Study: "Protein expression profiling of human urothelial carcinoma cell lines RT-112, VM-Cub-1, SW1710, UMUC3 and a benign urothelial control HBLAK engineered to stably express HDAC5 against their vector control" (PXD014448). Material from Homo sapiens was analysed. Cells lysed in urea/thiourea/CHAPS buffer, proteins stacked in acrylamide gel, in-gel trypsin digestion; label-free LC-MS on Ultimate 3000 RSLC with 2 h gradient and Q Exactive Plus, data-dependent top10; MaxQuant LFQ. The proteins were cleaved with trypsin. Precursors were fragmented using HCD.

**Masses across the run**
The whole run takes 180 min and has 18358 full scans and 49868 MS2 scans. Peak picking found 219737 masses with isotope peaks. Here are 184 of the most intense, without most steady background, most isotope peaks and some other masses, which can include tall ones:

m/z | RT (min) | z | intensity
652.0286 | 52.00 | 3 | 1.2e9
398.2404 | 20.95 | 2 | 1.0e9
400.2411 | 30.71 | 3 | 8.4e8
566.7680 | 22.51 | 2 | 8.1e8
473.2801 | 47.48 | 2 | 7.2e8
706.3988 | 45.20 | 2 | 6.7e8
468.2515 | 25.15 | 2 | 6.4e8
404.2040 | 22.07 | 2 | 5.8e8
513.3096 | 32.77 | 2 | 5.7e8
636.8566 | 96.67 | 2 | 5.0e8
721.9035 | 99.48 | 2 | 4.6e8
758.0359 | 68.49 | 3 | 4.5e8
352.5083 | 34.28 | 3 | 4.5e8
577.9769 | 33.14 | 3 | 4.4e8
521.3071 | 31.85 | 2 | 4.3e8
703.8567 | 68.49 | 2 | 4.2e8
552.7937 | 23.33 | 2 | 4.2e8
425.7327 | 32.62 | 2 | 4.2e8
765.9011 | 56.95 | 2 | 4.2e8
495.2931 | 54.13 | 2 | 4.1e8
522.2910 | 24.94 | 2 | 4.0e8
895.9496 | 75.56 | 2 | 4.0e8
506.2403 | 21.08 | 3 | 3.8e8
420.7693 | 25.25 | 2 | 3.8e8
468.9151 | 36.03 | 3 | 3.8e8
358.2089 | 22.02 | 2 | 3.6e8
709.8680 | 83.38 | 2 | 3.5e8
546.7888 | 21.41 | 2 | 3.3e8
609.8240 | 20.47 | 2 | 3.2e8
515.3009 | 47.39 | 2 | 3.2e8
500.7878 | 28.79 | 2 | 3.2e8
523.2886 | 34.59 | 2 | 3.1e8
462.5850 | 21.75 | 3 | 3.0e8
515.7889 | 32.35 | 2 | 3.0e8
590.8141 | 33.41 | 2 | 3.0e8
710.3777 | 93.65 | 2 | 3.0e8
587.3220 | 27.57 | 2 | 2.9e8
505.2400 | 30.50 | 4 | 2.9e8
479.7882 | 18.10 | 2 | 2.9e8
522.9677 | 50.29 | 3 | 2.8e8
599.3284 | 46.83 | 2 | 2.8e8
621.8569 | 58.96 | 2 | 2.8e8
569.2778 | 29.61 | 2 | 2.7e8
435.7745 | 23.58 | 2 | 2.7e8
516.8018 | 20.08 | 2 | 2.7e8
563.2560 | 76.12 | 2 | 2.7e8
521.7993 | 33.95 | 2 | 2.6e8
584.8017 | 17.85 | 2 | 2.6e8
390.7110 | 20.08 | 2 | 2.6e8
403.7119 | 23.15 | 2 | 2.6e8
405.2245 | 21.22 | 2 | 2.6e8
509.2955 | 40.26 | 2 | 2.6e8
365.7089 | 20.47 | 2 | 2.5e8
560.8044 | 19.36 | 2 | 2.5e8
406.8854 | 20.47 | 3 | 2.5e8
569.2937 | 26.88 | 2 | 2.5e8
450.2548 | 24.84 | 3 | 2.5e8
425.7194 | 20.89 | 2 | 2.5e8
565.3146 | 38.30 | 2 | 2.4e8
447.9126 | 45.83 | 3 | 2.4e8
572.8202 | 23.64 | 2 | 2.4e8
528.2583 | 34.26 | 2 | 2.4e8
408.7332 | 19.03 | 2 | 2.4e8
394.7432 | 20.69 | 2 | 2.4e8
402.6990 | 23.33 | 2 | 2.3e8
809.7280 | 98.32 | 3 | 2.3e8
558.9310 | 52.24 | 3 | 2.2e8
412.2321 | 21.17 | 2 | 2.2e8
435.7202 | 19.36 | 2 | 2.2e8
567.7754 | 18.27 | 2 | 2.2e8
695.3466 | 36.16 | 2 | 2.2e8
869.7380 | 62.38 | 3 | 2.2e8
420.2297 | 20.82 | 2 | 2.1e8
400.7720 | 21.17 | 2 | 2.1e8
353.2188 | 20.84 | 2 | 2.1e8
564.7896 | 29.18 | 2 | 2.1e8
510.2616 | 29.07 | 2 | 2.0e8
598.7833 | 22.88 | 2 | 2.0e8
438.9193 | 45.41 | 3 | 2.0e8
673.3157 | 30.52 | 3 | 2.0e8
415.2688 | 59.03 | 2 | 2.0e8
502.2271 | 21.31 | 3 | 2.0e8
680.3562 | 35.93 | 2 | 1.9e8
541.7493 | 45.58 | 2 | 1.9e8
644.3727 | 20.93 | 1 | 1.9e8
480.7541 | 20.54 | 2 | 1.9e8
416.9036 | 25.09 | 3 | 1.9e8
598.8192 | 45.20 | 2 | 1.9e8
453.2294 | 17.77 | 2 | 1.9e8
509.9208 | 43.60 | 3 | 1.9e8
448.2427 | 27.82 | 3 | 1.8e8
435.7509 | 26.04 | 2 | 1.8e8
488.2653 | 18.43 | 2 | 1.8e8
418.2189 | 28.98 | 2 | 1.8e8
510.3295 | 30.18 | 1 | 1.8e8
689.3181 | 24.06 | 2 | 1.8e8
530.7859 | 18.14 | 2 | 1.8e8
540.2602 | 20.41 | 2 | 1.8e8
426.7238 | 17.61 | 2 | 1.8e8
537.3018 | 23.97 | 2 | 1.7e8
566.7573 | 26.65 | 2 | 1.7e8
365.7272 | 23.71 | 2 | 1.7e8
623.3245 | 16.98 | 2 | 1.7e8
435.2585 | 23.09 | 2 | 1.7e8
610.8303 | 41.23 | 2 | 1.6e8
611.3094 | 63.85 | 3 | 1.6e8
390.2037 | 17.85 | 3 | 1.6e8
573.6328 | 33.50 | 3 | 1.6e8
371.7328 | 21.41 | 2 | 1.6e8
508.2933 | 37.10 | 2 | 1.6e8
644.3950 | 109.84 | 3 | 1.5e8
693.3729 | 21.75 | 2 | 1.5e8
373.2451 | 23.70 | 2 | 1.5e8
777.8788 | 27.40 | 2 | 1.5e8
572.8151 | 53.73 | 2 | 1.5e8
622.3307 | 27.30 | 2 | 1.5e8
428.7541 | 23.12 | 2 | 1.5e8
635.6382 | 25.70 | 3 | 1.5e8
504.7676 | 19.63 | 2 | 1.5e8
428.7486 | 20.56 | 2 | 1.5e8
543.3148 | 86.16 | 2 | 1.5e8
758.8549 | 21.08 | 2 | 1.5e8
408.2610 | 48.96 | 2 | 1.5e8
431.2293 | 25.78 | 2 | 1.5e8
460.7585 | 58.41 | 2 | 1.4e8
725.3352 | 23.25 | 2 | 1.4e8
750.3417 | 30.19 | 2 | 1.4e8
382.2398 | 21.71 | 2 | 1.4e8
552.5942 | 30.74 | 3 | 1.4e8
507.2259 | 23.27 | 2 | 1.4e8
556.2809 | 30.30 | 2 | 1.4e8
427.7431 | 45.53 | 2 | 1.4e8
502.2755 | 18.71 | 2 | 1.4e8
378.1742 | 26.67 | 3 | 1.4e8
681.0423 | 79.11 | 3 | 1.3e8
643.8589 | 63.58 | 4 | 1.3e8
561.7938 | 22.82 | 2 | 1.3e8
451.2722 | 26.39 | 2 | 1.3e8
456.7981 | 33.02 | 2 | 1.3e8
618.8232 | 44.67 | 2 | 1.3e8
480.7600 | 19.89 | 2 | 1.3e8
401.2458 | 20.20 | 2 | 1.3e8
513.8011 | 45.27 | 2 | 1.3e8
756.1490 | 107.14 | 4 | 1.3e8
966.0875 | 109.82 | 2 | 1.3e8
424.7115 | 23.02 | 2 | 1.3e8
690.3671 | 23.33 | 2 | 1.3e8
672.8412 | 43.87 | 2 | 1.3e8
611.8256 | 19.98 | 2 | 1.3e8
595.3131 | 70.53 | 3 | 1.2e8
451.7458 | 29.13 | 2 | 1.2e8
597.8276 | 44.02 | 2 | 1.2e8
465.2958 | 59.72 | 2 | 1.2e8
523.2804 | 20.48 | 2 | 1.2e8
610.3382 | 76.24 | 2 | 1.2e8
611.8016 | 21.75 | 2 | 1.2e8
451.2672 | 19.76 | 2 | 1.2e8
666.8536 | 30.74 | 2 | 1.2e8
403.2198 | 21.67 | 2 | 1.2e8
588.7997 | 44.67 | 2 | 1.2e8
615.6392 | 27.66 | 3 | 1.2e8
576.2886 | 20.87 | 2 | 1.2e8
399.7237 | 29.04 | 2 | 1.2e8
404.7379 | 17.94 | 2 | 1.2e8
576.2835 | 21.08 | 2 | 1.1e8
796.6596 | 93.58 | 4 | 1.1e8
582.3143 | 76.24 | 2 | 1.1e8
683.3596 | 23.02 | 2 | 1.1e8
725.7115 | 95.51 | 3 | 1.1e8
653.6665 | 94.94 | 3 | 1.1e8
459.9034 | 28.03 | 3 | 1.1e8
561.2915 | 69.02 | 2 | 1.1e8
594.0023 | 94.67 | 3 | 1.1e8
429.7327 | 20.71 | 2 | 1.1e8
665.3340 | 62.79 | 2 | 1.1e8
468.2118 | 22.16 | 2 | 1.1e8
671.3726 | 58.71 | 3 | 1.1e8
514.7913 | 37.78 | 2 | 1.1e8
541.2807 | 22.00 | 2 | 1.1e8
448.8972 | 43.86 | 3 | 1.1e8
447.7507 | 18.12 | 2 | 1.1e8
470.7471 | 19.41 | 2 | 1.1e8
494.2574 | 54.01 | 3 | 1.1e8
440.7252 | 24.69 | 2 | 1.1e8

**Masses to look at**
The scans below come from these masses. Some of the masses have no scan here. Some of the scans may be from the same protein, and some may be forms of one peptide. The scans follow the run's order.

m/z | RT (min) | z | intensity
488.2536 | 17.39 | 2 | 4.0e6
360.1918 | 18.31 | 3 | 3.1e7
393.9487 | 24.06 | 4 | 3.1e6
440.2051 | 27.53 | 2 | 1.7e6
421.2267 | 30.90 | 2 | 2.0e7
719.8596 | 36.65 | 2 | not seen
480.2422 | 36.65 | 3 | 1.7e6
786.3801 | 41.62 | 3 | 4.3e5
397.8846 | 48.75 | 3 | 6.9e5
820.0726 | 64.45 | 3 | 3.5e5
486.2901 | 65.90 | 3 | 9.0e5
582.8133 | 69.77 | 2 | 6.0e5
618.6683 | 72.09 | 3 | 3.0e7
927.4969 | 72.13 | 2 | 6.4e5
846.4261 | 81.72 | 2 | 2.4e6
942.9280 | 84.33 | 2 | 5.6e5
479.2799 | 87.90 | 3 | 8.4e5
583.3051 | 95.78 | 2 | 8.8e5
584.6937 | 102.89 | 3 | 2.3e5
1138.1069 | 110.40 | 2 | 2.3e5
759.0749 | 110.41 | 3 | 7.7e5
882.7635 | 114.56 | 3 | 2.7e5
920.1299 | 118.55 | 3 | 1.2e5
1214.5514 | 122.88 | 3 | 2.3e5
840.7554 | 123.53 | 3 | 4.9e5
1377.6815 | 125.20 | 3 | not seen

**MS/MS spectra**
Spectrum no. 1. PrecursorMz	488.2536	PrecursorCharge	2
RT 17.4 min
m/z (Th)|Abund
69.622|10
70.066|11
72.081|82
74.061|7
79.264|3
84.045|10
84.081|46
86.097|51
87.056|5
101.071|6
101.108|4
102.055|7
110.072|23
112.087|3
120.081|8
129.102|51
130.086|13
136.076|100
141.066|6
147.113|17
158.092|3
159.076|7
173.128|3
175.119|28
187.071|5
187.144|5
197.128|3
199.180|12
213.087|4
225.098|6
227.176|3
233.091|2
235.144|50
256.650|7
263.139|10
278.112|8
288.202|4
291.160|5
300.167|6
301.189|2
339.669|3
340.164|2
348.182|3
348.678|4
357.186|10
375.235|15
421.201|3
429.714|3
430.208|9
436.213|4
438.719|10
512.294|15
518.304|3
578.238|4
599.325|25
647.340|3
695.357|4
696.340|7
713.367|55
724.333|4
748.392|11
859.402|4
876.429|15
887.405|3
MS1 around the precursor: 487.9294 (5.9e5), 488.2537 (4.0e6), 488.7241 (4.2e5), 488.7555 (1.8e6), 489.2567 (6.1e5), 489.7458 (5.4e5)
Likeliest peptide: VYNSHSLR
Estimated probability: 99%
Peaks accounted for:
* 136.076 = Imm-Y
* 72.081 = Imm-V
* 713.367 = y6
* 86.097 = Imm-L/I
* 235.144 = a2
* 175.119 = y1
* 599.325 = y5
* 110.072 = Imm-H
* 375.235 = y3
* 512.294 = y4
* 876.429 = y7
* 263.139 = b2
* 438.719 = y7²⁺
* 357.186 = y6²⁺
* 430.208 = y7-NH3²⁺
* 278.112 = internal-YN
* 256.650 = y4²⁺
* 696.340 = y6-NH3
* 300.167 = y5²⁺
* 225.098 = internal-SH
* 87.056 = Imm-N
* 291.160 = y5-H2O²⁺
* 348.678 = y6-NH3²⁺
* 288.202 = y2
* 859.402 = y7-NH3
* 695.357 = y6-H2O
* 429.714 = y7-H2O²⁺
* 112.087 = Imm-R-NH3
* 348.182 = y6-H2O²⁺
* 158.092 = y1-NH3

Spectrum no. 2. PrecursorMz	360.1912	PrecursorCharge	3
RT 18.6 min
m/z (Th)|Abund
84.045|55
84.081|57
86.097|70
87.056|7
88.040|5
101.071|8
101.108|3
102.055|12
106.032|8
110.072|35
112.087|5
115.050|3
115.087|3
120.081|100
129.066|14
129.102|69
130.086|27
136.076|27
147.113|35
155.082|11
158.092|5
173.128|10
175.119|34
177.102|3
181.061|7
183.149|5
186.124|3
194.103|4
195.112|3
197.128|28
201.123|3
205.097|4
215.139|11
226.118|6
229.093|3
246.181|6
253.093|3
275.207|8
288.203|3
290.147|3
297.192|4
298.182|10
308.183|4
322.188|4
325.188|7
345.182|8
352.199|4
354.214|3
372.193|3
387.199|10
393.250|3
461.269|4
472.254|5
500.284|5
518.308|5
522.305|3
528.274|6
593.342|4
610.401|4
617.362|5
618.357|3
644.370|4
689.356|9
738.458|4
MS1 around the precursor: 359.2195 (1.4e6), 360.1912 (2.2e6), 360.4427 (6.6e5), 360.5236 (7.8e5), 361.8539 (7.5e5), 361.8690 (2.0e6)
Likeliest peptide: EIFGGNADKK
Estimated probability: 90%
Peaks accounted for:
* 120.081 = Imm-F
* 86.097 = Imm-L/I
* 129.102 = y1-H2O
* 84.081 = Imm-K-NH3
* 84.045 = Imm-E-H2O
* 147.113 = y1
* 130.086 = y1-NH3
* 102.055 = a1
* 215.139 = a2
* 689.356 = y7
* 275.207 = y2
* 345.182 = y7²⁺
* 87.056 = Imm-N
* 88.040 = Imm-D
* 461.269 = y4
* 101.108 = Imm-K
* 372.193 = b3-H2O
* 229.093 = internal-GGN

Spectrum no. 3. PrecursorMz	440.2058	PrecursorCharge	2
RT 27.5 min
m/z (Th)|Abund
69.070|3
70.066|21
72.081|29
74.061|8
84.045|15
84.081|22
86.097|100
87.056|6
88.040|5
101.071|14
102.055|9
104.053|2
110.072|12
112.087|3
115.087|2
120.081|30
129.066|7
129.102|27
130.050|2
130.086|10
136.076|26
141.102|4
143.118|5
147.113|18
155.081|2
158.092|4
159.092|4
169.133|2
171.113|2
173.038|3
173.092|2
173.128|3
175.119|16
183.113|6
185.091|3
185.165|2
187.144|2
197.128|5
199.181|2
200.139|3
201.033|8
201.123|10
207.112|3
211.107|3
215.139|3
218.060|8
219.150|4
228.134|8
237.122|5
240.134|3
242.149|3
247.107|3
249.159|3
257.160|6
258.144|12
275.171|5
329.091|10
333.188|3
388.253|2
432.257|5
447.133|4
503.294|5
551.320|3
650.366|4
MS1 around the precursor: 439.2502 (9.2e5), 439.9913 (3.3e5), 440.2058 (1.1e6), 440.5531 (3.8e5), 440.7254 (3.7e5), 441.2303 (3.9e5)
Likeliest peptide: C[+39.9949]GQYIQK
Estimated probability: 75%
Peaks accounted for:
* 86.097 = Imm-L/I
* 129.102 = y1-H2O
* 136.076 = Imm-Y
* 84.081 = Imm-K-NH3
* 147.113 = y1
* 84.045 = Imm-Q-NH3
* 101.071 = Imm-Q
* 258.144 = y2-NH3
* 130.086 = y1-NH3
* 329.091 = b3
* 201.033 = b2
* 257.160 = y2-H2O
* 275.171 = y2
* 173.038 = a2
* 551.320 = y4
* 388.253 = y3

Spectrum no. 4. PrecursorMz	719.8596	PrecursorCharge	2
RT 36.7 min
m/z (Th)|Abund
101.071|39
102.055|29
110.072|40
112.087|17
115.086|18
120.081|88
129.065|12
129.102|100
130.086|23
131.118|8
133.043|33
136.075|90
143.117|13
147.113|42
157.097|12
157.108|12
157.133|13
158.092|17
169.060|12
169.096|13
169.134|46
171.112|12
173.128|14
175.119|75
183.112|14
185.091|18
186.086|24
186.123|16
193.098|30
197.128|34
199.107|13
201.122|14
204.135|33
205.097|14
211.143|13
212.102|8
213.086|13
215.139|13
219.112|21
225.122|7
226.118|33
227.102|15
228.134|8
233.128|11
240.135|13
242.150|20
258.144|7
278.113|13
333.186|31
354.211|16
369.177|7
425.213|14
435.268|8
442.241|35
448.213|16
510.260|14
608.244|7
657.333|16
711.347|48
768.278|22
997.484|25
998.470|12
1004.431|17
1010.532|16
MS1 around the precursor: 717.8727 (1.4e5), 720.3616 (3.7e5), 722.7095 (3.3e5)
Likeliest peptide: RGLDVSSC[+57.0215]EIFR
Estimated probability: 90%
Peaks accounted for:
* 120.081 = Imm-F
* 175.119 = y1
* 711.347 = precursor-NH3²⁺
* 442.241 = b4
* 133.043 = Imm-C(cam)
* 102.055 = Imm-E
* 997.484 = y8
* 158.092 = y1-NH3
* 112.087 = Imm-R-NH3
* 1004.431 = b9
* 425.213 = b4-NH3
* 157.108 = y1-H2O
* 435.268 = y3

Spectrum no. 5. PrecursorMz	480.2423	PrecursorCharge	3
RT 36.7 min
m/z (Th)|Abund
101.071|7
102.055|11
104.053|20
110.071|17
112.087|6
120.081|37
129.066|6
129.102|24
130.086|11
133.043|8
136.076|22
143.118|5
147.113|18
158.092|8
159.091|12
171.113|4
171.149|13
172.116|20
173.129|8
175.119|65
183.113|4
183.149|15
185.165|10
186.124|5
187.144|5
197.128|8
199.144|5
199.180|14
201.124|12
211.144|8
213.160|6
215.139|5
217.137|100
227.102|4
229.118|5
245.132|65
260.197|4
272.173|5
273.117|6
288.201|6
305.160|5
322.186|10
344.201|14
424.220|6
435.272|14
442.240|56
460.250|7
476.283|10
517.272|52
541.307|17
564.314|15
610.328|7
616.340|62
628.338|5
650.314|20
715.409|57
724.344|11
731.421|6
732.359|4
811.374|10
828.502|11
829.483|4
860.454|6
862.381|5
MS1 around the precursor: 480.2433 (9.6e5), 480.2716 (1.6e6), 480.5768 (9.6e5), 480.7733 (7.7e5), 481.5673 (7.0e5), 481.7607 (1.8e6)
Same neutral mass as scan 4, at another charge and at about the same time. Shared peaks include scan 4's b4, y1 and y3.
Likeliest peptide: RGLDVSSC[+57.0215]EIFR
Estimated probability: 99%
Peaks accounted for:
* 175.119 = y1
* 442.240 = b4
* 120.081 = Imm-F
* 541.307 = b5
* 564.314 = y4
* 435.272 = y3
* 724.344 = y5
* 102.055 = Imm-E
* 322.186 = y2
* 811.374 = y6
* 133.043 = Imm-C(cam)
* 158.092 = y1-NH3
* 610.328 = b6-H2O
* 112.087 = Imm-R-NH3
* 628.338 = b6
* 305.160 = y2-NH3

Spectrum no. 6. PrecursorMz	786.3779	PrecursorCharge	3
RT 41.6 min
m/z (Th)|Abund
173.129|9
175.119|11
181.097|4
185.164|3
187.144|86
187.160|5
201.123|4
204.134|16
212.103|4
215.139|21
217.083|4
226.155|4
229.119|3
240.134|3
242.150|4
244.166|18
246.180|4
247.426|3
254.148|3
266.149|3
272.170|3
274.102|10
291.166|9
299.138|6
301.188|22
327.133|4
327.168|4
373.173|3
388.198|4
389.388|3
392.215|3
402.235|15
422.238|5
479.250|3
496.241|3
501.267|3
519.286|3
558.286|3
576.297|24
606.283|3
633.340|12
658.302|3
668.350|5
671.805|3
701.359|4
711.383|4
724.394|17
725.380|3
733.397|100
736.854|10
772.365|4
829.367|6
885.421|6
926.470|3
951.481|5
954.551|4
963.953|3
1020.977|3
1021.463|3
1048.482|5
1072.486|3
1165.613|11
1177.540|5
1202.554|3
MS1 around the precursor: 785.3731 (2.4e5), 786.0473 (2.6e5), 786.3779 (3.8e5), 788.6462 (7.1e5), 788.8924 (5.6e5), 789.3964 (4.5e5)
Likeliest peptide: TLTDGVLDIN[+0.9840]HEQENTPSTSGK
Estimated probability: 65%
Lower-ranked matches: TLTDGVLDINHEQENTPSTSGK isolated at M+1 [15%]
The 1 Da shift has two readings: isotope or deamidation.
Peaks accounted for, taking the likeliest candidate:
* 187.144 = a2
* 576.297 = y6
* 215.139 = b2
* 204.134 = y2
* 274.102 = internal-TDG
* 291.166 = y3
* 829.367 = y15²⁺
* 1177.540 = y11
* 1048.482 = y10
* 1021.463 = y19²⁺
* 963.953 = y18²⁺
* 479.250 = y5
* 373.173 = internal-TDGV
* 392.215 = y4
* 558.286 = y6-H2O

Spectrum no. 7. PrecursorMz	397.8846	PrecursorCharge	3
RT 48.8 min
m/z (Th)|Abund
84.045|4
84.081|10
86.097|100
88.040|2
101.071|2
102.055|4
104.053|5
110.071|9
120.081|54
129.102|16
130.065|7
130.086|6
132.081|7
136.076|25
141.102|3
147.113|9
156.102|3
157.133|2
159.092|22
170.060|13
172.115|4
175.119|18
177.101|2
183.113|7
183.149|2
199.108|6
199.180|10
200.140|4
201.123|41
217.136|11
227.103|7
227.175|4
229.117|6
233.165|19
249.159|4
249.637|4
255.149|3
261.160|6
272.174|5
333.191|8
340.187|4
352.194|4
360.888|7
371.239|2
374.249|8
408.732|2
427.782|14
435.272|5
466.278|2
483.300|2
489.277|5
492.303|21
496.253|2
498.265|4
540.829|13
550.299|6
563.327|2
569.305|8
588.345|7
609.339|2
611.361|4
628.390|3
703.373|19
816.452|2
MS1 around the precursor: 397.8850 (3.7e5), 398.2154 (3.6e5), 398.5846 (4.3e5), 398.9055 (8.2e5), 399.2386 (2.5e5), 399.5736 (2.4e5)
Likeliest peptide: DLFLDVDKAR
Estimated probability: 99%
Peaks accounted for:
* 86.097 = Imm-L/I
* 120.081 = Imm-F
* 201.123 = a2
* 703.373 = b6
* 233.165 = internal-LF-CO
* 175.119 = y1
* 84.081 = Imm-K-NH3
* 374.249 = y3
* 588.345 = y5
* 229.117 = b2
* 261.160 = internal-LF
* 489.277 = b4
* 352.194 = y6²⁺
* 200.140 = internal-KA
* 88.040 = a1
* 408.732 = y7²⁺
* 816.452 = y7

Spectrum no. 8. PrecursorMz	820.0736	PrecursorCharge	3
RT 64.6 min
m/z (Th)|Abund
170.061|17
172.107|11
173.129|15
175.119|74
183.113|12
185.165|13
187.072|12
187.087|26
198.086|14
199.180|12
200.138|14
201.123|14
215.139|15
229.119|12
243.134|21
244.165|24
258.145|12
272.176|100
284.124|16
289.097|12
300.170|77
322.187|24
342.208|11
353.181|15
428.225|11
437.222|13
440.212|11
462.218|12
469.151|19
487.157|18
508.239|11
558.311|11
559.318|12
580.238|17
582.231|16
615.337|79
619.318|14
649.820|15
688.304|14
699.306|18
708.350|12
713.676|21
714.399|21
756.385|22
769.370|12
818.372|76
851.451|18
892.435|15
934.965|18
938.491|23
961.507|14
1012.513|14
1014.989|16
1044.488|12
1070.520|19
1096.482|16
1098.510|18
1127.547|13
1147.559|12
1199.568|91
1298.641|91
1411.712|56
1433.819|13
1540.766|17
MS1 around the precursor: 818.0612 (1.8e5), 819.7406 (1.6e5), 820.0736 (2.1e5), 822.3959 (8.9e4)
Likeliest peptide: IWQC[+57.0215]GGTLEIVTC[+57.0215]SHVGHVFR isolated at M+2
Estimated probability: 99%
Peaks accounted for:
* 272.176 = a2
* 1298.641 = y11
* 1199.568 = y10
* 615.337 = y5
* 300.170 = b2
* 175.119 = y1
* 1411.712 = y12
* 322.187 = y2
* 938.491 = y8
* 714.399 = y6
* 243.134 = internal-LE
* 1070.520 = y19-NH3²⁺
* 1098.510 = y9
* 934.965 = y17²⁺
* 851.451 = y7
* 1540.766 = y13
* 1014.989 = y18²⁺
* 173.129 = internal-VT-CO
* 215.139 = internal-TL
* 649.820 = y11²⁺
* 201.123 = internal-VT
* 289.097 = internal-QC[+57.0215]
* 183.113 = internal-VT-H2O
* 559.318 = y4 13C
* 428.225 = b3
* 558.311 = y4

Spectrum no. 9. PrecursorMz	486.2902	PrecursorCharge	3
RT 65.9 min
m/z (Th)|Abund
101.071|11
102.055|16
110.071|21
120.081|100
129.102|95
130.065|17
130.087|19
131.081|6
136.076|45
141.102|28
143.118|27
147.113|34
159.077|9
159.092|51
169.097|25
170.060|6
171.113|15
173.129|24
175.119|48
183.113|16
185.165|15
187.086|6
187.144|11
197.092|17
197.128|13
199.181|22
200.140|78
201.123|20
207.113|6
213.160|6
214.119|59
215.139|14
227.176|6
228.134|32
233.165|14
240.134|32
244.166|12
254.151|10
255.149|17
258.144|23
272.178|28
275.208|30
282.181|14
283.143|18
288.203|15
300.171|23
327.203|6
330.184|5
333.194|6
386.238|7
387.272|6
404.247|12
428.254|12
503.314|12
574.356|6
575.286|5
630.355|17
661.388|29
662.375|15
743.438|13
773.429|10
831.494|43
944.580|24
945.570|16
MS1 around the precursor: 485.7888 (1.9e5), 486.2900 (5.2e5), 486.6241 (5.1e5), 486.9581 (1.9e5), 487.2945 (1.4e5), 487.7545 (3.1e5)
Likeliest peptide: VNIWLGLSAVEKK
Estimated probability: 99%
Peaks accounted for:
* 129.102 = y1-H2O
* 214.119 = b2
* 159.092 = Imm-W
* 831.494 = y8
* 147.113 = y1
* 240.134 = internal-GLS-H2O
* 275.208 = y2
* 661.388 = y6
* 944.580 = y9
* 258.144 = internal-GLS
* 130.087 = y1-NH3
* 197.092 = b2-NH3
* 102.055 = Imm-E
* 404.247 = y3
* 503.314 = y4
* 386.238 = y3-H2O
* 327.203 = b3
* 574.356 = y5

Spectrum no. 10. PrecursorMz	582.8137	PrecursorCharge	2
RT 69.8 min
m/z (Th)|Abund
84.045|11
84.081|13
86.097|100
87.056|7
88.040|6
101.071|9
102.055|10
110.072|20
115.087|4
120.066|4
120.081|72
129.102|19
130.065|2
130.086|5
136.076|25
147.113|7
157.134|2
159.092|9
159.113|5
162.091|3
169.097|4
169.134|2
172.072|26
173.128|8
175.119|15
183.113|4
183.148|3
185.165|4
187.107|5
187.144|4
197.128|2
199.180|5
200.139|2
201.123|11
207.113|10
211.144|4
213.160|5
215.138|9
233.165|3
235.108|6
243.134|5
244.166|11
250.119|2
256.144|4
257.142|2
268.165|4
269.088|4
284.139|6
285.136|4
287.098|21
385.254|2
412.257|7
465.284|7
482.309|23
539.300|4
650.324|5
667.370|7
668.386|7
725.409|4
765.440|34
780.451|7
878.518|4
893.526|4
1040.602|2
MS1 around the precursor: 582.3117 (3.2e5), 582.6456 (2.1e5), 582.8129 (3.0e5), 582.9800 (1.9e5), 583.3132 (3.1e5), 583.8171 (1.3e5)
Likeliest peptide: NGDLPWPPLR
Estimated probability: 99%
Peaks accounted for:
* 86.097 = Imm-L/I
* 765.440 = y6
* 172.072 = b2
* 482.309 = y4
* 287.098 = b3
* 175.119 = y1
* 159.092 = Imm-W
* 668.386 = y5
* 87.056 = a1
* 465.284 = y4-NH3
* 88.040 = Imm-D
* 284.139 = internal-PW
* 269.088 = b3-H2O
* 878.518 = y7
* 256.144 = internal-PW-CO
* 211.144 = internal-LP
* 183.148 = internal-LP-CO
* 385.254 = y3

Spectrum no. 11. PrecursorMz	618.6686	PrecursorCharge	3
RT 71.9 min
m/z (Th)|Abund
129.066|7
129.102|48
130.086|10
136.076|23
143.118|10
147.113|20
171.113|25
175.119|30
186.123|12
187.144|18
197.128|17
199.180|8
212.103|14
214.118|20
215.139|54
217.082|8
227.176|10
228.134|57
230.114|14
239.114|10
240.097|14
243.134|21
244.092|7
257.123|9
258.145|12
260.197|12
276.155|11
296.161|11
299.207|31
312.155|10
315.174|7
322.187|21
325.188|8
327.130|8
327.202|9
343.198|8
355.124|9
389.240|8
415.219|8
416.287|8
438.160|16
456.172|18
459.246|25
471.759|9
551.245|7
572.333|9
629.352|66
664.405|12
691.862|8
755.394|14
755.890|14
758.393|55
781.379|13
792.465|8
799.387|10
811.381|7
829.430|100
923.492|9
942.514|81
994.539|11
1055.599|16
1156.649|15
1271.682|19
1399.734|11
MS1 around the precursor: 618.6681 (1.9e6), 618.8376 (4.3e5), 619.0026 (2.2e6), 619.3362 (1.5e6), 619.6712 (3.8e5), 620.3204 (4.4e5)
Likeliest peptide: IGGVQQDTILAEGLHFR
Estimated probability: 99%
Peaks accounted for:
* 829.430 = y7
* 942.514 = y8
* 629.352 = y5
* 228.134 = b3
* 758.393 = y6
* 215.139 = internal-TI
* 299.207 = a4
* 175.119 = y1
* 459.246 = y3
* 171.113 = b2
* 322.187 = y2
* 214.118 = internal-GGV
* 1271.682 = y11
* 187.144 = internal-TI-CO
* 197.128 = internal-TI-H2O
* 1055.599 = y9
* 1156.649 = y10
* 755.890 = y13-NH3²⁺
* 755.394 = y13-H2O²⁺
* 781.379 = b8-H2O
* 1399.734 = y12
* 227.176 = internal-IL
* 799.387 = b8
* 143.118 = a2
* 471.759 = y8²⁺
* 572.333 = y4
* 327.202 = b4
* 257.123 = internal-QQ
* 415.219 = y7²⁺
* 217.082 = internal-DT
* 199.180 = internal-IL-CO
* 691.862 = y12-NH3²⁺
* 244.092 = internal-QD

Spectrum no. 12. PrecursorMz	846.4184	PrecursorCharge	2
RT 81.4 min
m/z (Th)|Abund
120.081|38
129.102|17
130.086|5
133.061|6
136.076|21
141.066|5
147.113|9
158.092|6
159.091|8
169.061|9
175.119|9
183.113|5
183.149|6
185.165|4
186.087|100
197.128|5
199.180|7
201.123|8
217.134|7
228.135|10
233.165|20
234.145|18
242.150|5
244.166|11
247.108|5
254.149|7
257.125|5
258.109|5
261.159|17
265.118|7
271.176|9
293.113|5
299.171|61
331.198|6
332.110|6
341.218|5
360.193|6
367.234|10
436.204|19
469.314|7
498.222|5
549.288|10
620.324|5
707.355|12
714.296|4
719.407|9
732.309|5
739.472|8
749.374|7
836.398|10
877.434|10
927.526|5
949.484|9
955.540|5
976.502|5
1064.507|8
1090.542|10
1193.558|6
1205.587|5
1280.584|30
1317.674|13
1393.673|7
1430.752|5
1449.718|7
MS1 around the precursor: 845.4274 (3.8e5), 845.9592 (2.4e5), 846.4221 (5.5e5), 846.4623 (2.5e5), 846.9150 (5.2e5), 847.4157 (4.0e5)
Likeliest peptide: ANLISEDIESAISDSK
Estimated probability: 99%
Peaks accounted for:
* 186.087 = b2
* 299.171 = b3
* 1280.584 = y12
* 436.204 = y4
* 234.145 = y2
* 129.102 = y1-H2O
* 707.355 = y7
* 228.135 = internal-NL
* 549.288 = y5
* 836.398 = y8
* 147.113 = y1
* 169.061 = b2-NH3
* 271.176 = a3
* 949.484 = y9
* 201.123 = internal-IS
* 1064.507 = y10
* 1393.673 = y13
* 332.110 = internal-SED
* 158.092 = a2
* 1193.558 = y11
* 183.113 = internal-IS-H2O
* 130.086 = y1-NH3
* 620.324 = y6
* 341.218 = internal-NLI
Likely interfering peptide: YEQGFITDPVVLSPK/2 at m/z 846.95, with y2 244.166, b2 293.113, y3 331.198, y7 739.472, y9 955.540, b13 1449.718

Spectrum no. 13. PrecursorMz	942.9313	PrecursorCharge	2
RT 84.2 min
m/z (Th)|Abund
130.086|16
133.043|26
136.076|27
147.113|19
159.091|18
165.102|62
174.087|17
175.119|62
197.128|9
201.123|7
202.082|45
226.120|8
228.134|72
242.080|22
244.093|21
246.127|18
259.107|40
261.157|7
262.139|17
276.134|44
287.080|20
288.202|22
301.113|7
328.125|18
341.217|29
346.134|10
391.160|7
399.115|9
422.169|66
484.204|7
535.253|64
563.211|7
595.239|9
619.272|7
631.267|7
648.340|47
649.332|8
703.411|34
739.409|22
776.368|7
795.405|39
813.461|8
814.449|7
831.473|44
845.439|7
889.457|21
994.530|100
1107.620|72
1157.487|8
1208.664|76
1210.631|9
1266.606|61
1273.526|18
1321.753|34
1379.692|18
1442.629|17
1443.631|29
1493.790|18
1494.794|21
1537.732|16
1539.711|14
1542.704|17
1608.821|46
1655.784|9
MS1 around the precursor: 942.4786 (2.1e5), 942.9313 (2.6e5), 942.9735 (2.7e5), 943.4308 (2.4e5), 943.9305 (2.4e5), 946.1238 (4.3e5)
Likeliest peptide: NSGSC[+57.0215]LGGDEIFLLC[+57.0215]DK
Estimated probability: 99%
Peaks accounted for:
* 228.134 = internal-LGG
* 422.169 = y3
* 535.253 = y4
* 1266.606 = y11
* 648.340 = y5
* 202.082 = b2
* 259.107 = b3
* 795.405 = y6
* 133.043 = Imm-C(cam)
* 242.080 = b3-NH3
* 147.113 = y1
* 328.125 = b4-H2O
* 1379.692 = y12
* 174.087 = a2
* 262.139 = y2
* 130.086 = y1-NH3
* 1539.711 = y13
* 346.134 = b4

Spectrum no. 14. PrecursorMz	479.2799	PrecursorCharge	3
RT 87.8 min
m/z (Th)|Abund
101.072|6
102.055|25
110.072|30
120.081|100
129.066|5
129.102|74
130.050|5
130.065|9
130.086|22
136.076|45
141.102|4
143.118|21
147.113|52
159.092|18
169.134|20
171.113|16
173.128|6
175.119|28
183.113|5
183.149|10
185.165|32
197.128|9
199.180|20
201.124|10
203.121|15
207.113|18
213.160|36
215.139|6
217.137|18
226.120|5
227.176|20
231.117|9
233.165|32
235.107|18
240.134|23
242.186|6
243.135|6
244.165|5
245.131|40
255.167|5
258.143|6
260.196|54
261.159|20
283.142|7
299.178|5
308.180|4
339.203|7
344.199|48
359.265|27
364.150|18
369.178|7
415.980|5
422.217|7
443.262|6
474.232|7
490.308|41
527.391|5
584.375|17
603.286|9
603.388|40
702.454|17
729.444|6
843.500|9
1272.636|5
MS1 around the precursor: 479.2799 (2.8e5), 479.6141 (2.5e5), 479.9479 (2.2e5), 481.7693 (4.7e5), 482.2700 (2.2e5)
Likeliest peptide: EKSFEIVIMVLK
Estimated probability: 99%
Peaks accounted for:
* 120.081 = Imm-F
* 129.102 = y1-H2O
* 260.196 = y2
* 147.113 = y1
* 344.199 = internal-VIM
* 490.308 = y4
* 603.388 = y5
* 359.265 = y3
* 102.055 = a1
* 240.134 = b2-H2O
* 130.086 = y1-NH3
* 364.150 = internal-SFE
* 702.454 = y6
* 603.286 = b5-H2O
* 474.232 = b4-H2O
* 258.143 = b2
* 242.186 = y2-H2O

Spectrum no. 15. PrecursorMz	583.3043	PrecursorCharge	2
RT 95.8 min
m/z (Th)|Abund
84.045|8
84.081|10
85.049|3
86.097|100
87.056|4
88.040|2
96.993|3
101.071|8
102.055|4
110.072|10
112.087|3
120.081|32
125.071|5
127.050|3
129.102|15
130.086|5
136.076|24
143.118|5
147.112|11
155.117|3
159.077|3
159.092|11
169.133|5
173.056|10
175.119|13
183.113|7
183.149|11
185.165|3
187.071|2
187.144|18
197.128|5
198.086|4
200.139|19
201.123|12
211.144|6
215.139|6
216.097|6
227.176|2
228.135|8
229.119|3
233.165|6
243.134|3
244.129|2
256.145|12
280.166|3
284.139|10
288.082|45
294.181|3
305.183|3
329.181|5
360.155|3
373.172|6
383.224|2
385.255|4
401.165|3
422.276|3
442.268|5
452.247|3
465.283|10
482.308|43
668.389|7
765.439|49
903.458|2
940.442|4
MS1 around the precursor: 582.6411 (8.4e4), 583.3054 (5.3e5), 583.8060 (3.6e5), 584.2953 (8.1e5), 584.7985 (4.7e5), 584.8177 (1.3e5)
Compared with scan 10, the neutral mass is about 0.98 Da heavier. Recurring here: that scan's y1, y3, y4, y5 and y6. Shifted by that mass: that scan's b2 to 173.056, b3 to 288.082.
Likeliest peptide: N[+0.9840]GDLPWPPLR
Estimated probability: 99%
Peaks accounted for:
* 86.097 = Imm-L/I
* 765.439 = y6
* 288.082 = b3
* 482.308 = y4
* 175.119 = y1
* 201.123 = internal-DL-CO
* 256.145 = internal-PW-CO
* 159.092 = Imm-W
* 183.149 = internal-LP-CO
* 284.139 = internal-PW
* 173.056 = b2
* 465.283 = y4-NH3
* 668.389 = y5
* 211.144 = internal-LP
* 373.172 = a4
* 385.255 = y3
* 401.165 = b4
* 229.119 = internal-DL
* 112.087 = Imm-R-NH3
* 88.040 = a1
* 383.224 = y6²⁺

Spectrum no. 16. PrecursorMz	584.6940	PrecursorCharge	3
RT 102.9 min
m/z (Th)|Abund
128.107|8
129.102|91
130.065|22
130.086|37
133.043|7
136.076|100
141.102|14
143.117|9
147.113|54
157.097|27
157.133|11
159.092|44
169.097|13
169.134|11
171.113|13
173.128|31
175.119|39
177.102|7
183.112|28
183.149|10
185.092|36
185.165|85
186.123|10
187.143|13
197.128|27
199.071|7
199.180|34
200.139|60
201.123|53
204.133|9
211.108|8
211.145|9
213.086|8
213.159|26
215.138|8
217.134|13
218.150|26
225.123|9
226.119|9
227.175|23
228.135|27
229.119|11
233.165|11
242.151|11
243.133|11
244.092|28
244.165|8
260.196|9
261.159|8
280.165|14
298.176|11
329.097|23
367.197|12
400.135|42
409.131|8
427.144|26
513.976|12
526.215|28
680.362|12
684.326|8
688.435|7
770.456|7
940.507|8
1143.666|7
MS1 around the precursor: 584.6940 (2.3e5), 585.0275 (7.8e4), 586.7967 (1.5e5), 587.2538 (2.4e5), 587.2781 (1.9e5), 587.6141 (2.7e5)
Likeliest peptide: VLPSIVNEVLK[+57.0215]SVVAK
Estimated probability: 35%
Peaks accounted for:
* 129.102 = y1-H2O
* 185.165 = a2
* 200.139 = y2-H2O
* 147.113 = y1
* 201.123 = y2-NH3
* 130.086 = y1-NH3
* 213.159 = b2
* 218.150 = y2
* 280.165 = internal-LPS-H2O
* 513.976 = y14³⁺
* 298.176 = internal-LPS
* 688.435 = y6
* 1143.666 = y10
* 770.456 = y14²⁺

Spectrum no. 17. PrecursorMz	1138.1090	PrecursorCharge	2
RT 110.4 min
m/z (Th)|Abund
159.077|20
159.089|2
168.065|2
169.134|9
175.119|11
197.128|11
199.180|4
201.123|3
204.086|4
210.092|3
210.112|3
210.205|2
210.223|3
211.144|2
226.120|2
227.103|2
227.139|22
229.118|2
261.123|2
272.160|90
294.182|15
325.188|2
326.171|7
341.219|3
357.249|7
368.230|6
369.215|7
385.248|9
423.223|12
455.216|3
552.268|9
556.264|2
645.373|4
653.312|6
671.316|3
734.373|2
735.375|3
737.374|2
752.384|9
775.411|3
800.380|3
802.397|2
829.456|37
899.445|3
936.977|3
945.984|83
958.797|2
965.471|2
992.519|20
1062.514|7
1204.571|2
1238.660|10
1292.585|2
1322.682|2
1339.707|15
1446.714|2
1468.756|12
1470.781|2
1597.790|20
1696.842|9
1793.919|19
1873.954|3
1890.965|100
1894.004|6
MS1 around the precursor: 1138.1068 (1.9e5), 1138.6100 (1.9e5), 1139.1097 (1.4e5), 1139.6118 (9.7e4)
Likeliest peptide: SALIPPVEETVFYPSPYPIR
Estimated probability: 99%
Peaks accounted for:
* 1890.965 = b17
* 272.160 = b3
* 945.984 = y16²⁺
* 829.456 = y7
* 159.077 = b2
* 992.519 = y8
* 1597.790 = y13
* 1793.919 = y15
* 1339.707 = y11
* 294.182 = internal-PPV
* 423.223 = internal-PPVE
* 1468.756 = y12
* 175.119 = y1
* 197.128 = internal-PV
* 1238.660 = y10
* 385.248 = b4
* 552.268 = internal-PPVEE
* 1696.842 = y14
* 169.134 = internal-PV-CO
* 357.249 = a4
* 326.171 = internal-PVE
* 653.312 = internal-PPVEET
* 368.230 = y3-NH3
* 645.373 = y5
* 936.977 = y16-H2O²⁺
* 1873.954 = y16-NH3
* 455.216 = internal-PVEE
* 201.123 = internal-TV
* 556.264 = internal-PVEET
* 211.144 = internal-IP
* 229.118 = internal-VE
* 1322.682 = y11-NH3
* 261.123 = internal-YP

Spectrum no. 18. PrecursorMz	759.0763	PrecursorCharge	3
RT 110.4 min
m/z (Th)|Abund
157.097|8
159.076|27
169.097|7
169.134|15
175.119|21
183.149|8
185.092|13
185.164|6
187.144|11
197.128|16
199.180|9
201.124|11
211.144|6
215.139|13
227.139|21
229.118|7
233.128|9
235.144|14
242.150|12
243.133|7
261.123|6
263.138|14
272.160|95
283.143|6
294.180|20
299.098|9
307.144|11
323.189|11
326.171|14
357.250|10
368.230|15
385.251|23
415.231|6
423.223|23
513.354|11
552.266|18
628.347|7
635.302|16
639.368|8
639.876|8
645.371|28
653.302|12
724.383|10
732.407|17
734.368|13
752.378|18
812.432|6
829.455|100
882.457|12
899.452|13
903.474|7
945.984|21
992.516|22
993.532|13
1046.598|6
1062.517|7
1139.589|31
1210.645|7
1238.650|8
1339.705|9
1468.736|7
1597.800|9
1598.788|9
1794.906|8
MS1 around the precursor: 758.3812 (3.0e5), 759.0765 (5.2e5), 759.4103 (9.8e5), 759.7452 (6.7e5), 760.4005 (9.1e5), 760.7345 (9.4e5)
Same neutral mass as scan 17, in a different charge state and at about the same time. Shared peaks include scan 17's y5, y7, y8, y10, y11, y12, y13 and y16²⁺.
Likeliest peptide: SALIPPVEETVFYPSPYPIR
Estimated probability: 99%
Peaks accounted for:
* 829.455 = y7
* 272.160 = b3
* 1139.589 = y9
* 645.371 = y5
* 159.076 = b2
* 423.223 = internal-PPVE
* 992.516 = y8
* 945.984 = y16²⁺
* 175.119 = y1
* 294.180 = internal-PPV
* 552.266 = internal-PPVEE
* 732.407 = y6
* 197.128 = internal-PV
* 169.134 = internal-PV-CO
* 368.230 = y3-NH3
* 326.171 = internal-PVE
* 185.092 = internal-PS
* 201.124 = internal-TV
* 323.189 = y5²⁺
* 233.128 = internal-YP-CO
* 1597.800 = y13
* 1339.705 = y11
* 183.149 = internal-IP-CO
* 1238.650 = y10
* 157.097 = internal-PS-CO
* 1468.736 = y12
* 628.347 = y5-NH3
* 229.118 = internal-VE
* 812.432 = y7-NH3
* 415.231 = y7²⁺
* 261.123 = internal-YP
* 211.144 = internal-IP

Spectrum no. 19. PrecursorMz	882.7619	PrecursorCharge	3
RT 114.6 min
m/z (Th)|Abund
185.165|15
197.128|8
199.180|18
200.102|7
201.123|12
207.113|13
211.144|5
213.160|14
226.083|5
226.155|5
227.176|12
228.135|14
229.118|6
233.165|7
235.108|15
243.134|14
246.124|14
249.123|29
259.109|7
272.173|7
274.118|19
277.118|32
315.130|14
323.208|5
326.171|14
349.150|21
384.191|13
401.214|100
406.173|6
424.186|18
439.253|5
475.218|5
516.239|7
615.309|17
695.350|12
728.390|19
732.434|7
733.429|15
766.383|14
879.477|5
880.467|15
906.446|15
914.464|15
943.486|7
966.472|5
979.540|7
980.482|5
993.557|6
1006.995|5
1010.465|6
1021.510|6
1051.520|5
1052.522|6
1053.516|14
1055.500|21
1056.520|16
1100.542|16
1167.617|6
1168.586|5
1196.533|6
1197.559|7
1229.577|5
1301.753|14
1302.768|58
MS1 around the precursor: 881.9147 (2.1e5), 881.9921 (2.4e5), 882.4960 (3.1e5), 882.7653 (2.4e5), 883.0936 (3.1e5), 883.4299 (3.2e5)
Likeliest peptide: EFFLPPKGWEWEGEWIVDPER
Estimated probability: 99%
Peaks accounted for:
* 401.214 = y3
* 277.118 = b2
* 249.123 = a2
* 1055.500 = y17²⁺
* 728.390 = y6
* 424.186 = b3
* 615.309 = y5
* 1100.542 = y9
* 914.464 = y7
* 384.191 = y3-NH3
* 695.350 = internal-PPKGWE
* 259.109 = b2-H2O
* 516.239 = y4
* 406.173 = b3-H2O
* 1006.995 = y16²⁺
* 1229.577 = y10
* 323.208 = internal-PPK

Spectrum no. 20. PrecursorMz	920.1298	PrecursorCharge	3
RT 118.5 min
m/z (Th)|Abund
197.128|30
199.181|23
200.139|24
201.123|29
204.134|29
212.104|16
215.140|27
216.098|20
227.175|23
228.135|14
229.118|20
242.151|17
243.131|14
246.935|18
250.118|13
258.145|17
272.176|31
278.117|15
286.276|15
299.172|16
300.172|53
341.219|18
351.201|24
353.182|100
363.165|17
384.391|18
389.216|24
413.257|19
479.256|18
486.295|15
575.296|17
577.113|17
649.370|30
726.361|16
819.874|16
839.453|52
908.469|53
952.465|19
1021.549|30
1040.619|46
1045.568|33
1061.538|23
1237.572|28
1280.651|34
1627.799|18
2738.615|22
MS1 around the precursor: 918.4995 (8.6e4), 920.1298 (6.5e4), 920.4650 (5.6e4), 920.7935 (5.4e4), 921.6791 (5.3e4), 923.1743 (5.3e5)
Likeliest peptide: FVHLDNLPEDGLQC[+57.0215]VLC[+57.0215]VGLQFGK
Estimated probability: 90%
Peaks accounted for:
* 908.469 = y8
* 839.453 = b7
* 1280.651 = y11
* 1021.549 = y9
* 649.370 = y6
* 204.134 = y2
* 1237.572 = b11
* 389.216 = internal-LQF
* 351.201 = y3
* 479.256 = y4
* 726.361 = b6
* 819.874 = b14²⁺
* 299.172 = internal-GLQ

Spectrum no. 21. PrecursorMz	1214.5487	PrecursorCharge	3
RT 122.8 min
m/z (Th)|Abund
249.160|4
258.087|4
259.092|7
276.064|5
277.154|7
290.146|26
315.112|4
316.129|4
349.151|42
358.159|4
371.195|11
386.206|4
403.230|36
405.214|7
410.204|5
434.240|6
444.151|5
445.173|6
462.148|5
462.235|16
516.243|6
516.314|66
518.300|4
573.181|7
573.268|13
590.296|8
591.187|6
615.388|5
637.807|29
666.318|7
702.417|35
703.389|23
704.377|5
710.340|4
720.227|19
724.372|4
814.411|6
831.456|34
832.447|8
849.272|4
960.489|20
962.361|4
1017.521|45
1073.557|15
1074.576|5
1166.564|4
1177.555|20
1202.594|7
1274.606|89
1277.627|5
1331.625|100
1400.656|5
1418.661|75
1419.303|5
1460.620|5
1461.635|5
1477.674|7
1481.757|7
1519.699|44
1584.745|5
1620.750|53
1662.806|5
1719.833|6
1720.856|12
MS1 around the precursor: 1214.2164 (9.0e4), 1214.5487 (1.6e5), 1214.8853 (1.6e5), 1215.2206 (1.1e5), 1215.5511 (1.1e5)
Likeliest peptide: GQYLQLQELEC[+57.0215]DWEEVTTSGPC[+57.0215]GEESVLLDR isolated at M+1
Estimated probability: 99%
Peaks accounted for:
* 1331.625 = y12
* 1274.606 = y11
* 1418.661 = y13
* 516.314 = y4
* 1620.750 = y15
* 1017.521 = y9
* 1519.699 = y14
* 349.151 = b3
* 403.230 = y3
* 702.417 = y6
* 831.456 = y7
* 637.807 = y11²⁺
* 290.146 = y2
* 1177.555 = y10
* 960.489 = b8
* 462.235 = b4
* 1073.557 = b9
* 573.268 = b5-NH3
* 371.195 = internal-LQE
* 590.296 = b5
* 277.154 = internal-YL
* 666.318 = y12²⁺
* 405.214 = internal-QYL
* 259.092 = internal-EE
* 1477.674 = b12
* 1202.594 = b10
* 591.187 = internal-EC[+57.0215]DW
* 434.240 = a4
* 1719.833 = y16
* 445.173 = internal-WEE
* 814.411 = b7-NH3
* 1461.635 = b12-NH3 13C
* 462.148 = internal-C[+57.0215]DW
* 1460.620 = b12-NH3
* 615.388 = y5
* 276.064 = internal-C[+57.0215]D
* 1400.656 = y13-H2O
* 249.160 = internal-YL-CO
* 518.300 = internal-YLQL
* 358.159 = internal-EEV
* 316.129 = internal-WE
* 386.206 = y3-NH3
* 315.112 = internal-GPC[+57.0215]

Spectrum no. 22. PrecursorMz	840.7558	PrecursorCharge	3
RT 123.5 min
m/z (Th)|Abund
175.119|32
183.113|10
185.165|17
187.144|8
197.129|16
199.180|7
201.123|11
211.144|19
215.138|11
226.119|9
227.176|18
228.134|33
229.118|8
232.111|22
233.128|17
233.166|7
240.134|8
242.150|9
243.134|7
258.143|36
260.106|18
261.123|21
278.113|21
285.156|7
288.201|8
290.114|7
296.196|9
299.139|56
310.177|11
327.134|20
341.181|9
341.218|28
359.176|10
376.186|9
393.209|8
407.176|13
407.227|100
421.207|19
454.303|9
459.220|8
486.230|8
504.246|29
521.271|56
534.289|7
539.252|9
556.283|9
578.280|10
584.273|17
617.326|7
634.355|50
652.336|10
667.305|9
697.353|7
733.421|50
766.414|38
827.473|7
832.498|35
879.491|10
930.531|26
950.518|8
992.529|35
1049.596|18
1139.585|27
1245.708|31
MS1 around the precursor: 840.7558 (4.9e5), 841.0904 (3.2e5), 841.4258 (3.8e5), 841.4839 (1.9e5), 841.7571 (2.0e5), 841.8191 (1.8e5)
Likeliest peptide: YYSGLIYTYSGLFC[+57.0215]VVINPYK
Estimated probability: 99%
Peaks accounted for:
* 407.227 = y3
* 521.271 = y4
* 299.139 = a2
* 733.421 = y6
* 634.355 = y5
* 258.143 = internal-SGL
* 832.498 = y7
* 992.529 = y8
* 228.134 = internal-IN
* 504.246 = y4-NH3
* 1139.585 = y9
* 232.111 = internal-C[+57.0215]V-CO
* 261.123 = internal-PY
* 327.134 = b2
* 421.207 = internal-YSGL
* 227.176 = internal-LI
* 260.106 = internal-C[+57.0215]V
* 233.128 = internal-PY-CO
* 584.273 = b5
* 407.176 = internal-FC[+57.0215]V
* 310.177 = y2
* 359.176 = internal-C[+57.0215]VV
* 240.134 = internal-SGL-H2O
* 697.353 = b6
* 617.326 = y5-NH3
* 199.180 = internal-LI-CO

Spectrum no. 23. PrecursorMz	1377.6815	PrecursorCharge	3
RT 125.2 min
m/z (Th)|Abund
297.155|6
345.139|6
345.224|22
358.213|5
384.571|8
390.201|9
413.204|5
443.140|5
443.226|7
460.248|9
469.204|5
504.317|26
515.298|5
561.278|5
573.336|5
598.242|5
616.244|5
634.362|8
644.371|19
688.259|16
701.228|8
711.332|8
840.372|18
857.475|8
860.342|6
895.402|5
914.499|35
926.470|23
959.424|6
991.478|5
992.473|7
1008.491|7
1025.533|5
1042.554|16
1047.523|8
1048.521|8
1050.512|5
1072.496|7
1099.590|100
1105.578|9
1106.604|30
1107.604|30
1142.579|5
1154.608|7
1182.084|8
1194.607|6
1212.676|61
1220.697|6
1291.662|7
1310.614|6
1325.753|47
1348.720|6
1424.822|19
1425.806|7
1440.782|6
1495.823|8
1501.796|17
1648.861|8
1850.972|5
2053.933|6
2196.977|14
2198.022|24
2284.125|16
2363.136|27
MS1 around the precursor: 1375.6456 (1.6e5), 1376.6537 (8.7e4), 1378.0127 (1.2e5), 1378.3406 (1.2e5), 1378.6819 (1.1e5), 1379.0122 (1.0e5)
Likeliest peptide: AFVGWYNGLPENQELEPDLSC[+57.0215]DTAVILGQGNVALDVAR
Estimated probability: 90%
Peaks accounted for:
* 1099.590 = y11
* 1212.676 = y12
* 1325.753 = y13
* 914.499 = y9
* 345.224 = y3
* 1424.822 = y14
* 644.371 = y6
* 688.259 = internal-PDLSC[+57.0215]D
* 1042.554 = y10
* 2284.125 = y22
* 460.248 = y4
* 711.332 = internal-PENQEL
* 857.475 = y8
* 443.226 = y4-NH3
* 1008.491 = b9
* 413.204 = internal-PDLS
* 598.242 = internal-PENQE
* 991.478 = b9-NH3
* 561.278 = b5
* 573.336 = y5
* 1142.579 = y22²⁺
* 469.204 = internal-PENQ
* 1025.533 = y10-NH3
* 895.402 = b8

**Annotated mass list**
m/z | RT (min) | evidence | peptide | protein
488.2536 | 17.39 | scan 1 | VYNSHSLR | MYOF
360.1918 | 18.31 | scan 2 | EIFGGNADKK | MYOF
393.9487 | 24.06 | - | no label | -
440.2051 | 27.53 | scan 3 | C[+39.9949]GQYIQK (uncertain) | MYOF, if the peptide is right
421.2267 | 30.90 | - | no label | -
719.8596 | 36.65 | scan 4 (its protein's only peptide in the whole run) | RGLDVSSC[+57.0215]EIFR | CORO2A (rests on one peptide)
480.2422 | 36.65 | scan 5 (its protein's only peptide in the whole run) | RGLDVSSC[+57.0215]EIFR | CORO2A (rests on one peptide)
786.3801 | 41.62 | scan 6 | TLTDGVLDIN[+0.9840]HEQENTPSTSGK (uncertain) | PPFIA1, if the peptide is right
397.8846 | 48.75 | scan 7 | DLFLDVDKAR | EVPL (or a close relative)
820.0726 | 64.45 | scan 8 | IWQC[+57.0215]GGTLEIVTC[+57.0215]SHVGHVFR isolated at M+2 | GALNT1
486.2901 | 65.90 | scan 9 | VNIWLGLSAVEKK | MYOF
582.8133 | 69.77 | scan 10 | NGDLPWPPLR | DHFR
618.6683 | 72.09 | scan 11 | IGGVQQDTILAEGLHFR | PHB2
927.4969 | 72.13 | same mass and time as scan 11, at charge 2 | IGGVQQDTILAEGLHFR | PHB2
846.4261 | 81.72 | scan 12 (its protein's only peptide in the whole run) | ANLISEDIESAISDSK | EPS8 (rests on one peptide)
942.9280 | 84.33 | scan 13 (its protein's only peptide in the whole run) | NSGSC[+57.0215]LGGDEIFLLC[+57.0215]DK | RELA (rests on one peptide)
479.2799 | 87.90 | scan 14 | EKSFEIVIMVLK | LGALS8
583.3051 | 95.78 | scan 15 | N[+0.9840]GDLPWPPLR | DHFR
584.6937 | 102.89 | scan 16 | VLPSIVNEVLK[+57.0215]SVVAK (only a guess) | PHB2, if the peptide is right
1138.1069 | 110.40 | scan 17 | SALIPPVEETVFYPSPYPIR | PARL
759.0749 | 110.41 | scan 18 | SALIPPVEETVFYPSPYPIR | PARL
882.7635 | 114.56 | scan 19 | EFFLPPKGWEWEGEWIVDPER | MYOF
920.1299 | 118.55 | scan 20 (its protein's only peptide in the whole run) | FVHLDNLPEDGLQC[+57.0215]VLC[+57.0215]VGLQFGK | ZNF638 (rests on one peptide)
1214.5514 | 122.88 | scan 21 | GQYLQLQELEC[+57.0215]DWEEVTTSGPC[+57.0215]GEESVLLDR isolated at M+1 | EVPL
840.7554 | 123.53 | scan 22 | YYSGLIYTYSGLFC[+57.0215]VVINPYK | MYH9 (or a close relative)
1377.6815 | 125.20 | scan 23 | AFVGWYNGLPENQELEPDLSC[+57.0215]DTAVILGQGNVALDVAR | FDXR

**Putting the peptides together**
- Scans 1, 2, 9 and 19: 4 peptides of Myoferlin (MYOF, Q9NZM1). These scans cover residues 265-272, 383-392, 836-848 and 897-917 of its 2061 residues. Scan 3 may belong here too.
- Scans 7 and 21: 2 peptides of Envoplakin (EVPL, Q92817). These scans cover residues 96-105 and 1711-1741 of its 2033 residues. 1 of the peptides could also come from a close relative.